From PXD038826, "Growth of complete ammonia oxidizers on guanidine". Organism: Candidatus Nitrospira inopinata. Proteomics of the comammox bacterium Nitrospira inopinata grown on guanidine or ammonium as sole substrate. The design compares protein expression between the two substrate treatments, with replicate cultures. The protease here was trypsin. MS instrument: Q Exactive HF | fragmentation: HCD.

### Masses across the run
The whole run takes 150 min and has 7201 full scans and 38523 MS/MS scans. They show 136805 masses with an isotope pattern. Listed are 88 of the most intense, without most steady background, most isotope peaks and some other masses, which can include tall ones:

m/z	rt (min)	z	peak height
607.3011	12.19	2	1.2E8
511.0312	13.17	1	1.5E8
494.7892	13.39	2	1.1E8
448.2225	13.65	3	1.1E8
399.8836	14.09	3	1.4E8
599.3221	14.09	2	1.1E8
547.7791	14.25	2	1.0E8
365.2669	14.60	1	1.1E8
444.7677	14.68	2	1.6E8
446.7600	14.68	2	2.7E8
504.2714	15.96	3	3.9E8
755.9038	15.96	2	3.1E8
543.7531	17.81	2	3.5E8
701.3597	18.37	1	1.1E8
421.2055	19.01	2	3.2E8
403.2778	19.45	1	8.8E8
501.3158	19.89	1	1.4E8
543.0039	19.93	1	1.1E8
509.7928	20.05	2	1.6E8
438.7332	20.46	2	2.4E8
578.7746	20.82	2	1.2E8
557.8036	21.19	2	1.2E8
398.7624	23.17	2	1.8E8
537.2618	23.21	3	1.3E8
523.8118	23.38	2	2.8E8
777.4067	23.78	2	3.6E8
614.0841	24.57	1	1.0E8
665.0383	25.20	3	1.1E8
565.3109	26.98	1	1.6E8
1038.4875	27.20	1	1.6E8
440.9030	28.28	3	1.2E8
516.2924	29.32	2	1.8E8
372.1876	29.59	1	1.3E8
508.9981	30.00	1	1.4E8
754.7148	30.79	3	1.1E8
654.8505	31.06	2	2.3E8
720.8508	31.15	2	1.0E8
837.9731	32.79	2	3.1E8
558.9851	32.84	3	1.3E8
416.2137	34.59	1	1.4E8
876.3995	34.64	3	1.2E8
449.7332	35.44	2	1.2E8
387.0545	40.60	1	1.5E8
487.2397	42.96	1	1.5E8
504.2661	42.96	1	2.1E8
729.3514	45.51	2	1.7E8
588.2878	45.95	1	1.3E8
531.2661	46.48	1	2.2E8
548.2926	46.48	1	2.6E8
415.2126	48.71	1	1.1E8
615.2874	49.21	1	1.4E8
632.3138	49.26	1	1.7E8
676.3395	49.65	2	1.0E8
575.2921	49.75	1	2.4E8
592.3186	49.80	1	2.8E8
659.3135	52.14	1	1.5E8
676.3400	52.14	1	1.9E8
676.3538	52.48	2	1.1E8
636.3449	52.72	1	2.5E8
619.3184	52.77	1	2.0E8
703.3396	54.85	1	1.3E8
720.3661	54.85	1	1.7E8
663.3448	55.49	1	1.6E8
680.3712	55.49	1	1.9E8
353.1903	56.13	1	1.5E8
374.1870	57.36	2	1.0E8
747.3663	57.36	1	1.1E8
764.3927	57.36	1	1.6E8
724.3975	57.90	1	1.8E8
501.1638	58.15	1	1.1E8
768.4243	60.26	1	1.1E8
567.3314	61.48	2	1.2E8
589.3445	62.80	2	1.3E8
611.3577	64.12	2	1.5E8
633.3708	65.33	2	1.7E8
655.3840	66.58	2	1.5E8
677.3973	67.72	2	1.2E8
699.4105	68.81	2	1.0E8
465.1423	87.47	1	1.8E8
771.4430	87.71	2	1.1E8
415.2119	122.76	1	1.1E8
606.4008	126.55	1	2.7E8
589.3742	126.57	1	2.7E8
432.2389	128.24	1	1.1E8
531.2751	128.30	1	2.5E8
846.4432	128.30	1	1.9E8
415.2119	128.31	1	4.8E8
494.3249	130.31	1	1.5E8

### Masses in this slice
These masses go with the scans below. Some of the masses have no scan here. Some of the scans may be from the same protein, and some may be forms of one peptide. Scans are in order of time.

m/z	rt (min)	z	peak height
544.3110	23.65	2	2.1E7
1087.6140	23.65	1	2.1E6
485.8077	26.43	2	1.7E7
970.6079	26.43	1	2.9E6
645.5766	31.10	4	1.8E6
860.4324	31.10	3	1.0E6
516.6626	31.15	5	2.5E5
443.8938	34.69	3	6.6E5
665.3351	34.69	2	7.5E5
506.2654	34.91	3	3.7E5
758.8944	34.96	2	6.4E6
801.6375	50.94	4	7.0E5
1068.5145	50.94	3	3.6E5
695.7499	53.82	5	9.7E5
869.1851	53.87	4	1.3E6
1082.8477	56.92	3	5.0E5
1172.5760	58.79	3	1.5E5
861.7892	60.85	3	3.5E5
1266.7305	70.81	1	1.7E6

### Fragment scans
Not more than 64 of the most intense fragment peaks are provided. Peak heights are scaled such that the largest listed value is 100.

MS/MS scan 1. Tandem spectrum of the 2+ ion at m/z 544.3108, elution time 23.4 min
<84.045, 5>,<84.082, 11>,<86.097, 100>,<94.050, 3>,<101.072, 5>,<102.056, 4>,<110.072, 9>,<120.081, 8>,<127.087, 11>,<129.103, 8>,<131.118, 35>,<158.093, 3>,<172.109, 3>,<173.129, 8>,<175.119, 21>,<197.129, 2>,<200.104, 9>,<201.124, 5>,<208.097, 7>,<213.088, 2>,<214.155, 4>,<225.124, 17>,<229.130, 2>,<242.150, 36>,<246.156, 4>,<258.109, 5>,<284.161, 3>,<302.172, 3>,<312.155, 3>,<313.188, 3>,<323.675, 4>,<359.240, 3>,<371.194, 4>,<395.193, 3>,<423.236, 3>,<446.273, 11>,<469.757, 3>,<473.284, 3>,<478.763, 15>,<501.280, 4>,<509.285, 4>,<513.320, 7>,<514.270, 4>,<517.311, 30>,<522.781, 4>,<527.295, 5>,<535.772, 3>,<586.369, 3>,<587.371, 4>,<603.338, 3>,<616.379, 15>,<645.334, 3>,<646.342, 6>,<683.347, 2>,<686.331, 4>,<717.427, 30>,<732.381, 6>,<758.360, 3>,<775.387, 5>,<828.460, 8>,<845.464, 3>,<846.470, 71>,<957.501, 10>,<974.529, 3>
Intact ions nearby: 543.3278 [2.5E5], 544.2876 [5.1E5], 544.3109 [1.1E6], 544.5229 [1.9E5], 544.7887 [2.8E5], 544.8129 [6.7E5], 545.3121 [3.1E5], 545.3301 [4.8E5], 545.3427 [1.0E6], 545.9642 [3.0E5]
ID: LQETVASLAR, near certain
What each peak is: imm(E-H2O) (84.045) | imm(L/I) (86.097) | imm(Q) (101.072) | imm(E) (102.056) | y1-NH3 (158.093) | int TV-CO (173.129) | y1 (175.119) | int TV (201.124) | a2 (214.155) | b2-NH3 (225.124) | y2-NH3 (229.130) | b2 (242.150) | y2 (246.156) | int QE (258.109) | y3 (359.240) | b3 (371.194) | y4 (446.273) | y9-H2O 2+ (478.763) | y5 (517.311) | y6 (616.379) | y7 (717.427) | y8-H2O (828.460) | y8 (846.470) | y9-NH3 (957.501) | y9 (974.529)

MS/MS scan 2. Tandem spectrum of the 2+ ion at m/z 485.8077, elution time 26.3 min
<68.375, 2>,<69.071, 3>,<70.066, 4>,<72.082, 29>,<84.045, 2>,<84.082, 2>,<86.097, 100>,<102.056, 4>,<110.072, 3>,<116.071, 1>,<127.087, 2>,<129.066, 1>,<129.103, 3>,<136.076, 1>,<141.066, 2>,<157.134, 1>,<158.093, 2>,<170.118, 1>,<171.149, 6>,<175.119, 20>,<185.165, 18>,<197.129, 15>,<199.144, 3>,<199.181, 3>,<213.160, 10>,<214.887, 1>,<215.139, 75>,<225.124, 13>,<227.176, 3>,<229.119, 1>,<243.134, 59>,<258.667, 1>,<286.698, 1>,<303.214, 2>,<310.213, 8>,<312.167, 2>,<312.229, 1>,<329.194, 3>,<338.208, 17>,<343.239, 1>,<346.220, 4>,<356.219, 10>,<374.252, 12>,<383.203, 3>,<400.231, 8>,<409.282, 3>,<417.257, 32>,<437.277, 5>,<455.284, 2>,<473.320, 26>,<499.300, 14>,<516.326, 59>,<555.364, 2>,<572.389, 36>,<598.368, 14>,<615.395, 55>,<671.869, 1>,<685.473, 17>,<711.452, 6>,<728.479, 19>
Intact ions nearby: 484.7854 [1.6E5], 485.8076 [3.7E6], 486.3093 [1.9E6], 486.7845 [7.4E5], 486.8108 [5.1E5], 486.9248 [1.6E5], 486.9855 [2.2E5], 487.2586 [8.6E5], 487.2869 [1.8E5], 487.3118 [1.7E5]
ID: ELIVVAK(carb)R, very likely
What each peak is: imm(V) (72.082) | imm(E-H2O) (84.045) | imm(L/I) (86.097) | a1 (102.056) | y1-NH3 (158.093) | int VV-CO (171.149) | y1 (175.119) | int IV-CO (185.165) | int VV (199.144) | int LI-CO (199.181) | int IV (213.160) | a2 (215.139) | b2-H2O (225.124) | int LI (227.176) | b2 (243.134) | y4 2+ (258.667) | int IVV (312.229) | y2-NH3 (329.194) | b3-H2O (338.208) | y2 (346.220) | b3 (356.219) | y3-NH3 (400.231) | y3 (417.257) | b4-H2O (437.277) | b4 (455.284) | y4-NH3 (499.300) | y4 (516.326) | y5-NH3 (598.368) | y5 (615.395) | y6-NH3 (711.452) | y6 (728.479)

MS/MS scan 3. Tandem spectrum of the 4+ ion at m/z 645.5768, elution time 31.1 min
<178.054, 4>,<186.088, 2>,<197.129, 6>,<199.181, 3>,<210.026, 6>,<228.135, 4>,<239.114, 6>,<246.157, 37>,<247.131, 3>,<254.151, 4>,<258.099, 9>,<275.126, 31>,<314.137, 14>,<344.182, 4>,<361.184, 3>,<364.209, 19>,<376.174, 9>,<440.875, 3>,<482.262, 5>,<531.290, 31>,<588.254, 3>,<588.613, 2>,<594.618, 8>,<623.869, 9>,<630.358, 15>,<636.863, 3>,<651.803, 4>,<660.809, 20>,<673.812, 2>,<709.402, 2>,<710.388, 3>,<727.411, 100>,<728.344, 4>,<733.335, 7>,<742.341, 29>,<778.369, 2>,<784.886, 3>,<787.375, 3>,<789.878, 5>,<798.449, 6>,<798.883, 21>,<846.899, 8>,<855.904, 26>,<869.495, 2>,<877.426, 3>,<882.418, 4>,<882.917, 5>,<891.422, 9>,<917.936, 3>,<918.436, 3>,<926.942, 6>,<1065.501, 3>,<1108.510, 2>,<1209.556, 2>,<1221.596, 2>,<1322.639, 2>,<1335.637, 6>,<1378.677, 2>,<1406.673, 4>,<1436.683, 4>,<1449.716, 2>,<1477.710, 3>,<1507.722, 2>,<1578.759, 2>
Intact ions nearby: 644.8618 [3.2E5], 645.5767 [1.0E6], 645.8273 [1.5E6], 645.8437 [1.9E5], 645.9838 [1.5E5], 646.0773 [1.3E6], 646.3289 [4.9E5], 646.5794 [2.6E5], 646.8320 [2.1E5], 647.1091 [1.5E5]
ID: HHTPDFTARQEYLNAAPVGIDAR, near certain
What each peak is: int NA (186.088) | int PV (197.129) | int LN (228.135) | int HT (239.114) | y2 (246.157) | a2 (247.131) | int PVG (254.151) | b2 (275.126) | int TPD (314.137) | y3 (361.184) | y7 2+ (364.209) | b3 (376.174) | b11 3+ (440.875) | int PVGID (482.262) | y5 (531.290) | b5 (588.254) | b15 3+ (594.618) | y6 (630.358) | b11-H2O 2+ (651.803) | b11 2+ (660.809) | y7-H2O (709.402) | y7-NH3 (710.388) | y7 (727.411) | b12-H2O 2+ (733.335) | b12 2+ (742.341) | b13-H2O 2+ (789.878) | y8 (798.449) | b13 2+ (798.883) | b14-H2O 2+ (846.899) | b14 2+ (855.904) | b15-H2O 2+ (882.418) | b15-NH3 2+ (882.917) | b15 2+ (891.422) | b16-H2O 2+ (917.936) | b16-NH3 2+ (918.436) | b16 2+ (926.942) | b13-H2O (1578.759)

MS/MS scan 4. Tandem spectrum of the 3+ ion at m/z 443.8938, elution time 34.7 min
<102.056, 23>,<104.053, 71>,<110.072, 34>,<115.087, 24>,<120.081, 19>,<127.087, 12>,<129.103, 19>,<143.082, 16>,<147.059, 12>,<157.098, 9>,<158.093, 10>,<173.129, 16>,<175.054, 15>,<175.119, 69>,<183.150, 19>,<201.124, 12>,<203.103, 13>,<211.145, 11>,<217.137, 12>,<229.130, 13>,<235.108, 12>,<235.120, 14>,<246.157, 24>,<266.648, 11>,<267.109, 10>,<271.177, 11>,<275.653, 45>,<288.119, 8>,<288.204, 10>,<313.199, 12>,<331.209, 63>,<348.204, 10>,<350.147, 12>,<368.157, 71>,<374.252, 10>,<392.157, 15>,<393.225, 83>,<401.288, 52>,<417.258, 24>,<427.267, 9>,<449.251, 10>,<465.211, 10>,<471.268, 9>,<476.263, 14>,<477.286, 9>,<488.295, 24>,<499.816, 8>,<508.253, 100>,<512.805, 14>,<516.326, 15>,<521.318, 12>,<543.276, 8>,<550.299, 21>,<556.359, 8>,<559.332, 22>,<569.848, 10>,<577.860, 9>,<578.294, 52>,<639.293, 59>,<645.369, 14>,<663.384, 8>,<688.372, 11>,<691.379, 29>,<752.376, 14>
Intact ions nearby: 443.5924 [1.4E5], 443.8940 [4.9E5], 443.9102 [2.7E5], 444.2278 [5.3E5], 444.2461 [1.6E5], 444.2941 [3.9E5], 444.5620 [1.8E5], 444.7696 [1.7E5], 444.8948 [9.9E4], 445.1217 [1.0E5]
ID: TEHPILMDFAR, near certain
What each peak is: imm(E) (102.056) | imm(M) (104.053) | imm(H) (110.072) | imm(F) (120.081) | y1-NH3 (158.093) | y1 (175.119) | int PI-CO (183.150) | a2 (203.103) | int PI (211.145) | y2-NH3 (229.130) | int HP (235.120) | y2 (246.157) | int EH (267.109) | int HPI (348.204) | b3-H2O (350.147) | b3 (368.157) | y3 (393.225) | b4 (465.211) | y4 (508.253) | a5 (550.299) | b5 (578.294) | y5 (639.293) | a6 (663.384) | b6 (691.379) | y6 (752.376)

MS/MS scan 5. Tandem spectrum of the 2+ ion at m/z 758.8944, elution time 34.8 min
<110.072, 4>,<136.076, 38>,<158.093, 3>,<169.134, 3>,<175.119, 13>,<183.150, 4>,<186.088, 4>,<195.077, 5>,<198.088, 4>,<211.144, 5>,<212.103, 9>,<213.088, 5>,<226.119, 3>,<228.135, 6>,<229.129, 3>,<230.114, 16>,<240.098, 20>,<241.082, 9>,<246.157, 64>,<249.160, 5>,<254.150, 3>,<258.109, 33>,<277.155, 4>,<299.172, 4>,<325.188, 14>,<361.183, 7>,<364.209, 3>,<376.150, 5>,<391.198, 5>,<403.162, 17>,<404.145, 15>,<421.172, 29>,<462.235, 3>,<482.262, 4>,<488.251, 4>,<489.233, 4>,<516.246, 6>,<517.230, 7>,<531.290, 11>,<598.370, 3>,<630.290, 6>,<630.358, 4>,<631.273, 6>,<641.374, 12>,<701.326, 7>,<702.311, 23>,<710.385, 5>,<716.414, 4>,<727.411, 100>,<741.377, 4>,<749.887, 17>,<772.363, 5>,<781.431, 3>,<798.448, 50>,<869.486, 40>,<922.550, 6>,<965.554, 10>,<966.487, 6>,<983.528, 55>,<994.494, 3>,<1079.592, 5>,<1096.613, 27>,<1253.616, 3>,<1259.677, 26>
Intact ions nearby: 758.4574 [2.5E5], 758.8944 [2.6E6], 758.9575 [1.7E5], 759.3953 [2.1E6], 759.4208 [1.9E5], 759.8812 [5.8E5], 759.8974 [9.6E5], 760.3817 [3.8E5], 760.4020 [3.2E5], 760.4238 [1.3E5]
Compared with scan 3, the neutral mass is about 1062.50 Da lighter. Recurring here: that scan's y2, y3, y5, y6, y7, y7 2+ and y8.
ID: QEYLNAAPVGIDAR, near certain
What each peak is: imm(Y) (136.076) | y1-NH3 (158.093) | y1 (175.119) | int NA (186.088) | int LN (228.135) | y2-NH3 (229.129) | a2 (230.114) | b2-H2O (240.098) | b2-NH3 (241.082) | y2 (246.157) | int YL-CO (249.160) | int PVG (254.150) | b2 (258.109) | int YL (277.155) | int LNA (299.172) | int APVG (325.188) | y3 (361.183) | y7 2+ (364.209) | int YLN (391.198) | b3-H2O (403.162) | b3-NH3 (404.145) | b3 (421.172) | int YLNA (462.235) | int PVGID (482.262) | b4-H2O (516.246) | b4-NH3 (517.230) | y5 (531.290) | b5-H2O (630.290) | y6 (630.358) | b5-NH3 (631.273) | b6-H2O (701.326) | b6-NH3 (702.311) | y7-NH3 (710.385) | y7 (727.411) | prec-H2O 2+ (749.887) | b7-H2O (772.363) | y8 (798.448) | y9 (869.486) | y10 (983.528) | y11-NH3 (1079.592) | y11 (1096.613) | b12-H2O (1253.616) | y12 (1259.677)

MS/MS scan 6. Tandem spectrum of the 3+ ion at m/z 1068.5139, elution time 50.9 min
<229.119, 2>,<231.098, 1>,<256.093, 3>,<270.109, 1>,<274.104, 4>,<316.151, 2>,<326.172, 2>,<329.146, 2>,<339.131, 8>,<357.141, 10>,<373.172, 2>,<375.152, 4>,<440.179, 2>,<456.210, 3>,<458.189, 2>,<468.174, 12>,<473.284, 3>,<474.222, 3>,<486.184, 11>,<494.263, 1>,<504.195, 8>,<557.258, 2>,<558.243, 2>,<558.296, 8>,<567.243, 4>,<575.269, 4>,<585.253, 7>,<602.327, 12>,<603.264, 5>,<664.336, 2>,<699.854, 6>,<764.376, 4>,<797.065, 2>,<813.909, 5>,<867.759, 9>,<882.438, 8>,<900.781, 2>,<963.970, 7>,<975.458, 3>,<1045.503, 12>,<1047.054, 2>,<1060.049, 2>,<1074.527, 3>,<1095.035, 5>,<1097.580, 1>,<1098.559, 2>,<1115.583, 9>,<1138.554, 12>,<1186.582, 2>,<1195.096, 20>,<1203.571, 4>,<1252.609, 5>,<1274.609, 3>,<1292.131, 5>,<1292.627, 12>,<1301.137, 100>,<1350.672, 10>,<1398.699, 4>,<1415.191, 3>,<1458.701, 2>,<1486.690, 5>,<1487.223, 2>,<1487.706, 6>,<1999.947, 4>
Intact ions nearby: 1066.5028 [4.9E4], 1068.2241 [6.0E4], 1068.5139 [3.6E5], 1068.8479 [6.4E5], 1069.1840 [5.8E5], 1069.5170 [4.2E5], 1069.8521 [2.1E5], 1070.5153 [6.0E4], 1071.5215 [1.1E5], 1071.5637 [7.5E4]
ID: ETGSEVPDLSVYYHVEAPDERLDELANR, near certain
What each peak is: int EV (229.119) | b2 (231.098) | int GSE-H2O (256.093) | b3-H2O (270.109) | int GSE (274.104) | int SEV (316.151) | int EVP (326.172) | b4-H2O (357.141) | int GSEV (373.172) | b4 (375.152) | y4 (473.284) | b5-H2O (486.184) | b5 (504.195) | y9 2+ (558.296) | a6 (575.269) | b6-H2O (585.253) | y5 (602.327) | b6 (603.264) | y11 2+ (664.336) | y12 2+ (699.854) | y13 2+ (764.376) | y14 2+ (813.909) | y15 2+ (882.438) | y16 2+ (963.970) | y17 2+ (1045.503) | y18 2+ (1095.035) | y9-H2O (1097.580) | y9-NH3 (1098.559) | y9 (1115.583) | y19 2+ (1138.554) | y20-NH3 2+ (1186.582) | y20 2+ (1195.096) | y21 2+ (1252.609) | y22-H2O 2+ (1292.131) | y22-NH3 2+ (1292.627) | y22 2+ (1301.137) | y23 2+ (1350.672) | y12 (1398.699) | y24 2+ (1415.191) | y25 2+ (1458.701) | y26 2+ (1487.223)

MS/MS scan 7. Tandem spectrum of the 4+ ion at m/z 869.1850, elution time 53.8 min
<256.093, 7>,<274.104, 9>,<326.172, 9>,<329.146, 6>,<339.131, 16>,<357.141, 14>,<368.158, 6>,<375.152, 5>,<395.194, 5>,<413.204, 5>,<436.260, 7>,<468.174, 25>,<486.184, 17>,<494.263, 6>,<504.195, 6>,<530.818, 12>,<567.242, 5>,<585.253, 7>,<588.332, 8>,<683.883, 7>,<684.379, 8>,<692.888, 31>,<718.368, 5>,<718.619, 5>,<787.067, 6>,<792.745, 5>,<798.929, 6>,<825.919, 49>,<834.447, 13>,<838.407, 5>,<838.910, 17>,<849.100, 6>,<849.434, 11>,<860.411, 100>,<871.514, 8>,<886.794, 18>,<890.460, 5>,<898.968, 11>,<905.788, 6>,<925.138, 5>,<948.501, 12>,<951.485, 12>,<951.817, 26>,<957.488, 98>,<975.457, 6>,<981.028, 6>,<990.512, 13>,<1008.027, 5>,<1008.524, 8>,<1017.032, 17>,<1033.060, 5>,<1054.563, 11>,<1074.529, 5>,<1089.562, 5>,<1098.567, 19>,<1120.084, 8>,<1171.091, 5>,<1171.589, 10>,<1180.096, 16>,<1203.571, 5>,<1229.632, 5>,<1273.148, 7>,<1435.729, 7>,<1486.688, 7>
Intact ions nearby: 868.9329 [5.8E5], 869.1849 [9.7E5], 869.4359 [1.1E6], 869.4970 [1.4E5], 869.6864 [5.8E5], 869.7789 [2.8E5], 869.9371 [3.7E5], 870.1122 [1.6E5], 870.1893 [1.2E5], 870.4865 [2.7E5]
ID: ETGSEVPDLSVYYHVEAPDERLDELANRLR at M+1, near certain
What each peak is: int GSE-H2O (256.093) | int GSE (274.104) | int EVP (326.172) | b4-H2O (357.141) | b4 (375.152) | int SEVP (413.204) | y7 2+ (436.260) | b5-H2O (486.184) | b5 (504.195) | b6-H2O (585.253) | y11-H2O 2+ (683.883) | y11-NH3 2+ (684.379) | y11 2+ (692.888) | y19 3+ (787.067) | y13 2+ (798.929) | y14 2+ (834.447) | y21 3+ (849.100) | y21 3+ isotope (849.434) | y7 (871.514) | y22 3+ (886.794) | y15-NH3 2+ (890.460) | y15 2+ (898.968) | y23 3+ (925.138) | y16 2+ (948.501) | y24 3+ (957.488) | y25 3+ (990.512) | y17-H2O 2+ (1008.027) | y17-NH3 2+ (1008.524) | y17 2+ (1017.032) | y18-H2O 2+ (1089.562) | y18 2+ (1098.567) | y19-H2O 2+ (1171.091) | y19-NH3 2+ (1171.589) | y19 2+ (1180.096) | y20 2+ (1229.632) | y21 2+ (1273.148) | y24 2+ (1435.729)

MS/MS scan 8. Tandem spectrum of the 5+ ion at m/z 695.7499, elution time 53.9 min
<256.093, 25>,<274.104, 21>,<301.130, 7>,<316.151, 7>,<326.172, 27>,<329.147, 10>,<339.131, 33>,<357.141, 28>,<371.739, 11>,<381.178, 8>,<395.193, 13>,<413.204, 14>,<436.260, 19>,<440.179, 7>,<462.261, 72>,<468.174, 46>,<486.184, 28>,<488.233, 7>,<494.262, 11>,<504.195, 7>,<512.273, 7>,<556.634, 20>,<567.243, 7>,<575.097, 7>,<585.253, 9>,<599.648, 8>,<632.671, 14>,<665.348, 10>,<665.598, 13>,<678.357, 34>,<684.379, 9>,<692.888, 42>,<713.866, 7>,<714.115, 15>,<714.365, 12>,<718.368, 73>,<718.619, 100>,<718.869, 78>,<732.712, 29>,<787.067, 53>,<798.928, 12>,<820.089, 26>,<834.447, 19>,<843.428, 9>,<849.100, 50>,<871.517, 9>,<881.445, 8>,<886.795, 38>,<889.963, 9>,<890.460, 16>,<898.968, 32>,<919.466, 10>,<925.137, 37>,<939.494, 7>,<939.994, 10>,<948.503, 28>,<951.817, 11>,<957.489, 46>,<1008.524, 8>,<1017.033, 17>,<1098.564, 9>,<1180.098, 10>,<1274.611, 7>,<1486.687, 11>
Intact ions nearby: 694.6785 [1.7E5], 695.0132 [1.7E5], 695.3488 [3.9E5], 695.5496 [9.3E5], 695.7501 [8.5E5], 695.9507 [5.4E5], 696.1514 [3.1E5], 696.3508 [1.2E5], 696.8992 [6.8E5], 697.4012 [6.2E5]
ID: ETGSEVPDLSVYYHVEAPDERLDELANRLR at M+2, near certain
What each peak is: int GSE-H2O (256.093) | int GSE (274.104) | int YH (301.130) | int SEV (316.151) | int EVP (326.172) | b4-H2O (357.141) | y6 2+ (371.739) | int SEVP (413.204) | y7 2+ (436.260) | y11 3+ (462.261) | b5-H2O (486.184) | b5 (504.195) | int PDLSV (512.273) | y14 3+ (556.634) | b6-H2O (585.253) | y15 3+ (599.648) | y16 3+ (632.671) | y17 3+ (678.357) | y11-NH3 2+ (684.379) | y11 2+ (692.888) | y18 3+ (732.712) | y19 3+ (787.067) | y13 2+ (798.928) | y20 3+ (820.089) | y14 2+ (834.447) | y21 3+ (849.100) | y7 (871.517) | y22 3+ (886.795) | y15-H2O 2+ (889.963) | y15-NH3 2+ (890.460) | y15 2+ (898.968) | y23 3+ (925.137) | y16-H2O 2+ (939.494) | y16-NH3 2+ (939.994) | y16 2+ (948.503) | y24 3+ (957.489) | y17-NH3 2+ (1008.524) | y17 2+ (1017.033) | y18 2+ (1098.564) | y19 2+ (1180.098)

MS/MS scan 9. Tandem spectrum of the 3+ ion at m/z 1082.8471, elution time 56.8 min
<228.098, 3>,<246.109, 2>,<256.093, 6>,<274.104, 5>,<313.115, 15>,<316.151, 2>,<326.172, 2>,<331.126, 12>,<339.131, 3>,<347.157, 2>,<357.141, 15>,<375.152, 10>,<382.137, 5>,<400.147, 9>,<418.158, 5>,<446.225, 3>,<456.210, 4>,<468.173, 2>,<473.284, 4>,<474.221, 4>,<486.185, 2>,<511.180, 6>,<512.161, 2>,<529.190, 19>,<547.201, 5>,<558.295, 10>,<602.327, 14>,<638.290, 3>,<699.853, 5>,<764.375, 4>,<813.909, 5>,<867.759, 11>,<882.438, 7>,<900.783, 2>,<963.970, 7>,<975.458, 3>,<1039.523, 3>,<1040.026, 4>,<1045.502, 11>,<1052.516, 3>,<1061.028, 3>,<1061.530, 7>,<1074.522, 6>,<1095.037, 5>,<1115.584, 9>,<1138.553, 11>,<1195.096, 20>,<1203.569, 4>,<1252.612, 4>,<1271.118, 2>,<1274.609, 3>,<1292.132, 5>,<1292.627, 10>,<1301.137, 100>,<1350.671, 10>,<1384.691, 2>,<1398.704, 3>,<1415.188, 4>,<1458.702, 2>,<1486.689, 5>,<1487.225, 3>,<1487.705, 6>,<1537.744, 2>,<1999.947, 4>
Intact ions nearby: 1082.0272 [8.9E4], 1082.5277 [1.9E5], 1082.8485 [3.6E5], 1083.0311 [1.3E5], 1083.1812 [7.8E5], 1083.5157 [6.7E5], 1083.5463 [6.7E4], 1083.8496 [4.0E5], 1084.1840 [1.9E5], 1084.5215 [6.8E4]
Compared with scan 6, the neutral mass is about 43.00 Da heavier. Recurring here: that scan's y19 2+, y20 2+, y21 2+, y22 2+, y23 2+, y24 2+, y25 2+ and y26 2+. Moved by the same mass: scan 6's b2 to 274.104, b4 to 418.158, b5 to 547.201.
ID: (carb)-ETGSEVPDLSVYYHVEAPDERLDELANR, very likely
What each peak is: a2 (246.109) | b2-H2O (256.093) | b2 (274.104) | b3-H2O (313.115) | int SEV (316.151) | int EVP (326.172) | b3 (331.126) | int TGSE (375.152) | b4-H2O (400.147) | b4 (418.158) | y4 (473.284) | b5-H2O (529.190) | b5 (547.201) | y9 2+ (558.295) | y5 (602.327) | y12 2+ (699.853) | y13 2+ (764.375) | y14 2+ (813.909) | y15 2+ (882.438) | y16 2+ (963.970) | y17 2+ (1045.502) | y18 2+ (1095.037) | y9 (1115.584) | y19 2+ (1138.553) | y20 2+ (1195.096) | y21 2+ (1252.612) | y22-H2O 2+ (1292.132) | y22-NH3 2+ (1292.627) | y22 2+ (1301.137) | y23 2+ (1350.671) | y12 (1398.704) | y24 2+ (1415.188) | y25 2+ (1458.702) | y26 2+ (1487.225) | y27 2+ (1537.744)

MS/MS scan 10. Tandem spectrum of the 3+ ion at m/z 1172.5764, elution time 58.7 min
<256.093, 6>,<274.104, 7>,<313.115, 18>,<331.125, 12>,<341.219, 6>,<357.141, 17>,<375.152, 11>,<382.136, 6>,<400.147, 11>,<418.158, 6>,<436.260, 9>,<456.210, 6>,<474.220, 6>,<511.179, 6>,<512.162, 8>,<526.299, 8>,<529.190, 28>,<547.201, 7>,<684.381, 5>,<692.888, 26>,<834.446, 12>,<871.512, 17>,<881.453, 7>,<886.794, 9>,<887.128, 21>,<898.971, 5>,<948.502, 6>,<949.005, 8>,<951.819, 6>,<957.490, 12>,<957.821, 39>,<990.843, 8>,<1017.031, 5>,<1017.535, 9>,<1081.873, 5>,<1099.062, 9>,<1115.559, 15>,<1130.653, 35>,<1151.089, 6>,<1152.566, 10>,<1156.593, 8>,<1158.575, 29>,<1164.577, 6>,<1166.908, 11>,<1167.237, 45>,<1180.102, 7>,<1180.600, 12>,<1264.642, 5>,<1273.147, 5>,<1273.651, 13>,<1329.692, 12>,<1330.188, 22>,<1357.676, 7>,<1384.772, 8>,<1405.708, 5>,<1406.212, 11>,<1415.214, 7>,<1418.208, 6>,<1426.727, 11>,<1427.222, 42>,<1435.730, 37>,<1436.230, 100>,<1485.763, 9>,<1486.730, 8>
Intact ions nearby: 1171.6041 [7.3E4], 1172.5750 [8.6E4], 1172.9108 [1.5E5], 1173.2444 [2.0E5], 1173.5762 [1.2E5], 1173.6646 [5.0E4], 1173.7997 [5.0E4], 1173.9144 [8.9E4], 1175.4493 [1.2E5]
ID: (carb)-ETGSEVPDLSVYYHVEAPDERLDELANRLR, toss-up
What each peak is: b2-H2O (256.093) | b2 (274.104) | b3-H2O (313.115) | b3 (331.125) | int TGSE (375.152) | b4-H2O (400.147) | b4 (418.158) | y7 2+ (436.260) | b5-H2O (529.190) | b5 (547.201) | y11-NH3 2+ (684.381) | y11 2+ (692.888) | y14 2+ (834.446) | y7 (871.512) | y15 2+ (898.971) | y16 2+ (948.502) | y16 2+ isotope (949.005) | y17 2+ (1017.031) | y17 2+ isotope (1017.535) | prec-NH3 3+ (1166.908) | y19 2+ (1180.102) | y19 2+ isotope (1180.600) | y21-NH3 2+ (1264.642) | y21 2+ (1273.147) | y21 2+ isotope (1273.651) | y22 2+ (1329.692) | y22 2+ isotope (1330.188) | y11 (1384.772) | y24-H2O 2+ (1426.727) | y24-NH3 2+ (1427.222) | y24 2+ (1435.730) | y24 2+ isotope (1436.230)

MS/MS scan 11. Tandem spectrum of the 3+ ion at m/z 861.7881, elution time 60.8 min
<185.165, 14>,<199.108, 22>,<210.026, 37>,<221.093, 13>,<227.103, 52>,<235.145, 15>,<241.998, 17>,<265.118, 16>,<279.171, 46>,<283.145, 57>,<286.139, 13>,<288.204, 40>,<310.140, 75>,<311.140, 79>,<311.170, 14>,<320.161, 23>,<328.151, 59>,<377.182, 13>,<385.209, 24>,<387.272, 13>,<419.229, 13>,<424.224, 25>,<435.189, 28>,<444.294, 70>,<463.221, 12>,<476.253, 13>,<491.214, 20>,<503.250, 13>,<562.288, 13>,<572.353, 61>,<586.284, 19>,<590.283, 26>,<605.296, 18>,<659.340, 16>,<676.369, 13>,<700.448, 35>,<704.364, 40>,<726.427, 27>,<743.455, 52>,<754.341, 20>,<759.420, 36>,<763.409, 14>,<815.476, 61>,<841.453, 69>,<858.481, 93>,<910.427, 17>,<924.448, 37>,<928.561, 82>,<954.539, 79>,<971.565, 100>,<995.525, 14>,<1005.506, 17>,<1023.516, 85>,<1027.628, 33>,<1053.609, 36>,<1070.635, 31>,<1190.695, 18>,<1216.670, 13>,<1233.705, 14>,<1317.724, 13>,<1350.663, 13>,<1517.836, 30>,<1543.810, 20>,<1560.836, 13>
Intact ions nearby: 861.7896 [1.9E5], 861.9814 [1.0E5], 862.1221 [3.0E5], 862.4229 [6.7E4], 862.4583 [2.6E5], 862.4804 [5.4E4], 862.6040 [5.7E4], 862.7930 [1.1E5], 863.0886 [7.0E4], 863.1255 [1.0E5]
ID: VGIDYGVYGVPETYVIDK(carb)QGVIR, very likely
What each peak is: int PE-CO (199.108) | int YG (221.093) | int PE (227.103) | int TY (265.118) | int GID (286.139) | y2 (288.204) | int PET-H2O (310.140) | int YGV (320.161) | int PET (328.151) | int GVYG (377.182) | b4 (385.209) | y3 (387.272) | int VYGV (419.229) | int DYGV (435.189) | y4 (444.294) | int PETY (491.214) | y5 (572.353) | int PETYV (590.283) | b6 (605.296) | a7 (676.369) | b7 (704.364) | y6-NH3 (726.427) | y6 (743.455) | y7-NH3 (841.453) | y7 (858.481) | b9 (924.448) | y8-NH3 (954.539) | y8 (971.565) | a10 (995.525) | b10-H2O (1005.506) | b10 (1023.516) | y9-NH3 (1053.609) | y9 (1070.635) | y10-NH3 (1216.670) | y10 (1233.705) | y11-NH3 (1317.724) | b13 (1350.663) | y13-NH3 (1543.810) | y13 (1560.836)

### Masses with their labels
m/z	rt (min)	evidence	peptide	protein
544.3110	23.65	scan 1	LQETVASLAR	Serine protease (A0A0S4KRT8)
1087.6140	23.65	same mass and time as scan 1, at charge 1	LQETVASLAR	Serine protease (A0A0S4KRT8)
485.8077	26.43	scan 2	ELIVVAK(carb)R	Serine protease (A0A0S4KRT8)
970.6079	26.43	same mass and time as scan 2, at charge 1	ELIVVAK(carb)R	Serine protease (A0A0S4KRT8)
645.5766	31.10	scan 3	HHTPDFTARQEYLNAAPVGIDAR	Serine protease (A0A0S4KRT8)
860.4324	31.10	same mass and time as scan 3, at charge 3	HHTPDFTARQEYLNAAPVGIDAR	Serine protease (A0A0S4KRT8)
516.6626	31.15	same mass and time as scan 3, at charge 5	HHTPDFTARQEYLNAAPVGIDAR	Serine protease (A0A0S4KRT8)
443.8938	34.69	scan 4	TEHPILMDFAR	ccmG
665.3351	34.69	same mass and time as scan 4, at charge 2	TEHPILMDFAR	ccmG
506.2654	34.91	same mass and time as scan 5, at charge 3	QEYLNAAPVGIDAR	Serine protease (A0A0S4KRT8)
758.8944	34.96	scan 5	QEYLNAAPVGIDAR	Serine protease (A0A0S4KRT8)
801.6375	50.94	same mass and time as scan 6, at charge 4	ETGSEVPDLSVYYHVEAPDERLDELANR	Serine protease (A0A0S4KRT8)
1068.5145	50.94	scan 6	ETGSEVPDLSVYYHVEAPDERLDELANR	Serine protease (A0A0S4KRT8)
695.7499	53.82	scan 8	ETGSEVPDLSVYYHVEAPDERLDELANRLR at M+2	Serine protease (A0A0S4KRT8)
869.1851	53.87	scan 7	ETGSEVPDLSVYYHVEAPDERLDELANRLR at M+1	Serine protease (A0A0S4KRT8)
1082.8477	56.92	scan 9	(carb)-ETGSEVPDLSVYYHVEAPDERLDELANR	Serine protease (A0A0S4KRT8)
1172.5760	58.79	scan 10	(carb)-ETGSEVPDLSVYYHVEAPDERLDELANRLR (only a guess)	Serine protease (A0A0S4KRT8), if the peptide is right
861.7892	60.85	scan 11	VGIDYGVYGVPETYVIDK(carb)QGVIR	ccmG
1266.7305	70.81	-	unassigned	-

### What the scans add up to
- Scans 1, 2, 3, 5, 6, 7, 8 and 9: 6 peptides of Serine protease (NITINOP_1488, A0A0S4KRT8, Candidatus Nitrospira). These scans cover residues 26-33, 77-116 and 149-171 of its 611 residues. Scan 10 may belong here too.
- Scans 4 and 11: 2 peptides of Cytochrome c-type biogenesis protein CcmG (ccmG, A0A0S4KMB7, Candidatus Nitrospira). These scans cover residues 77-87 and 127-149 of its 175 residues.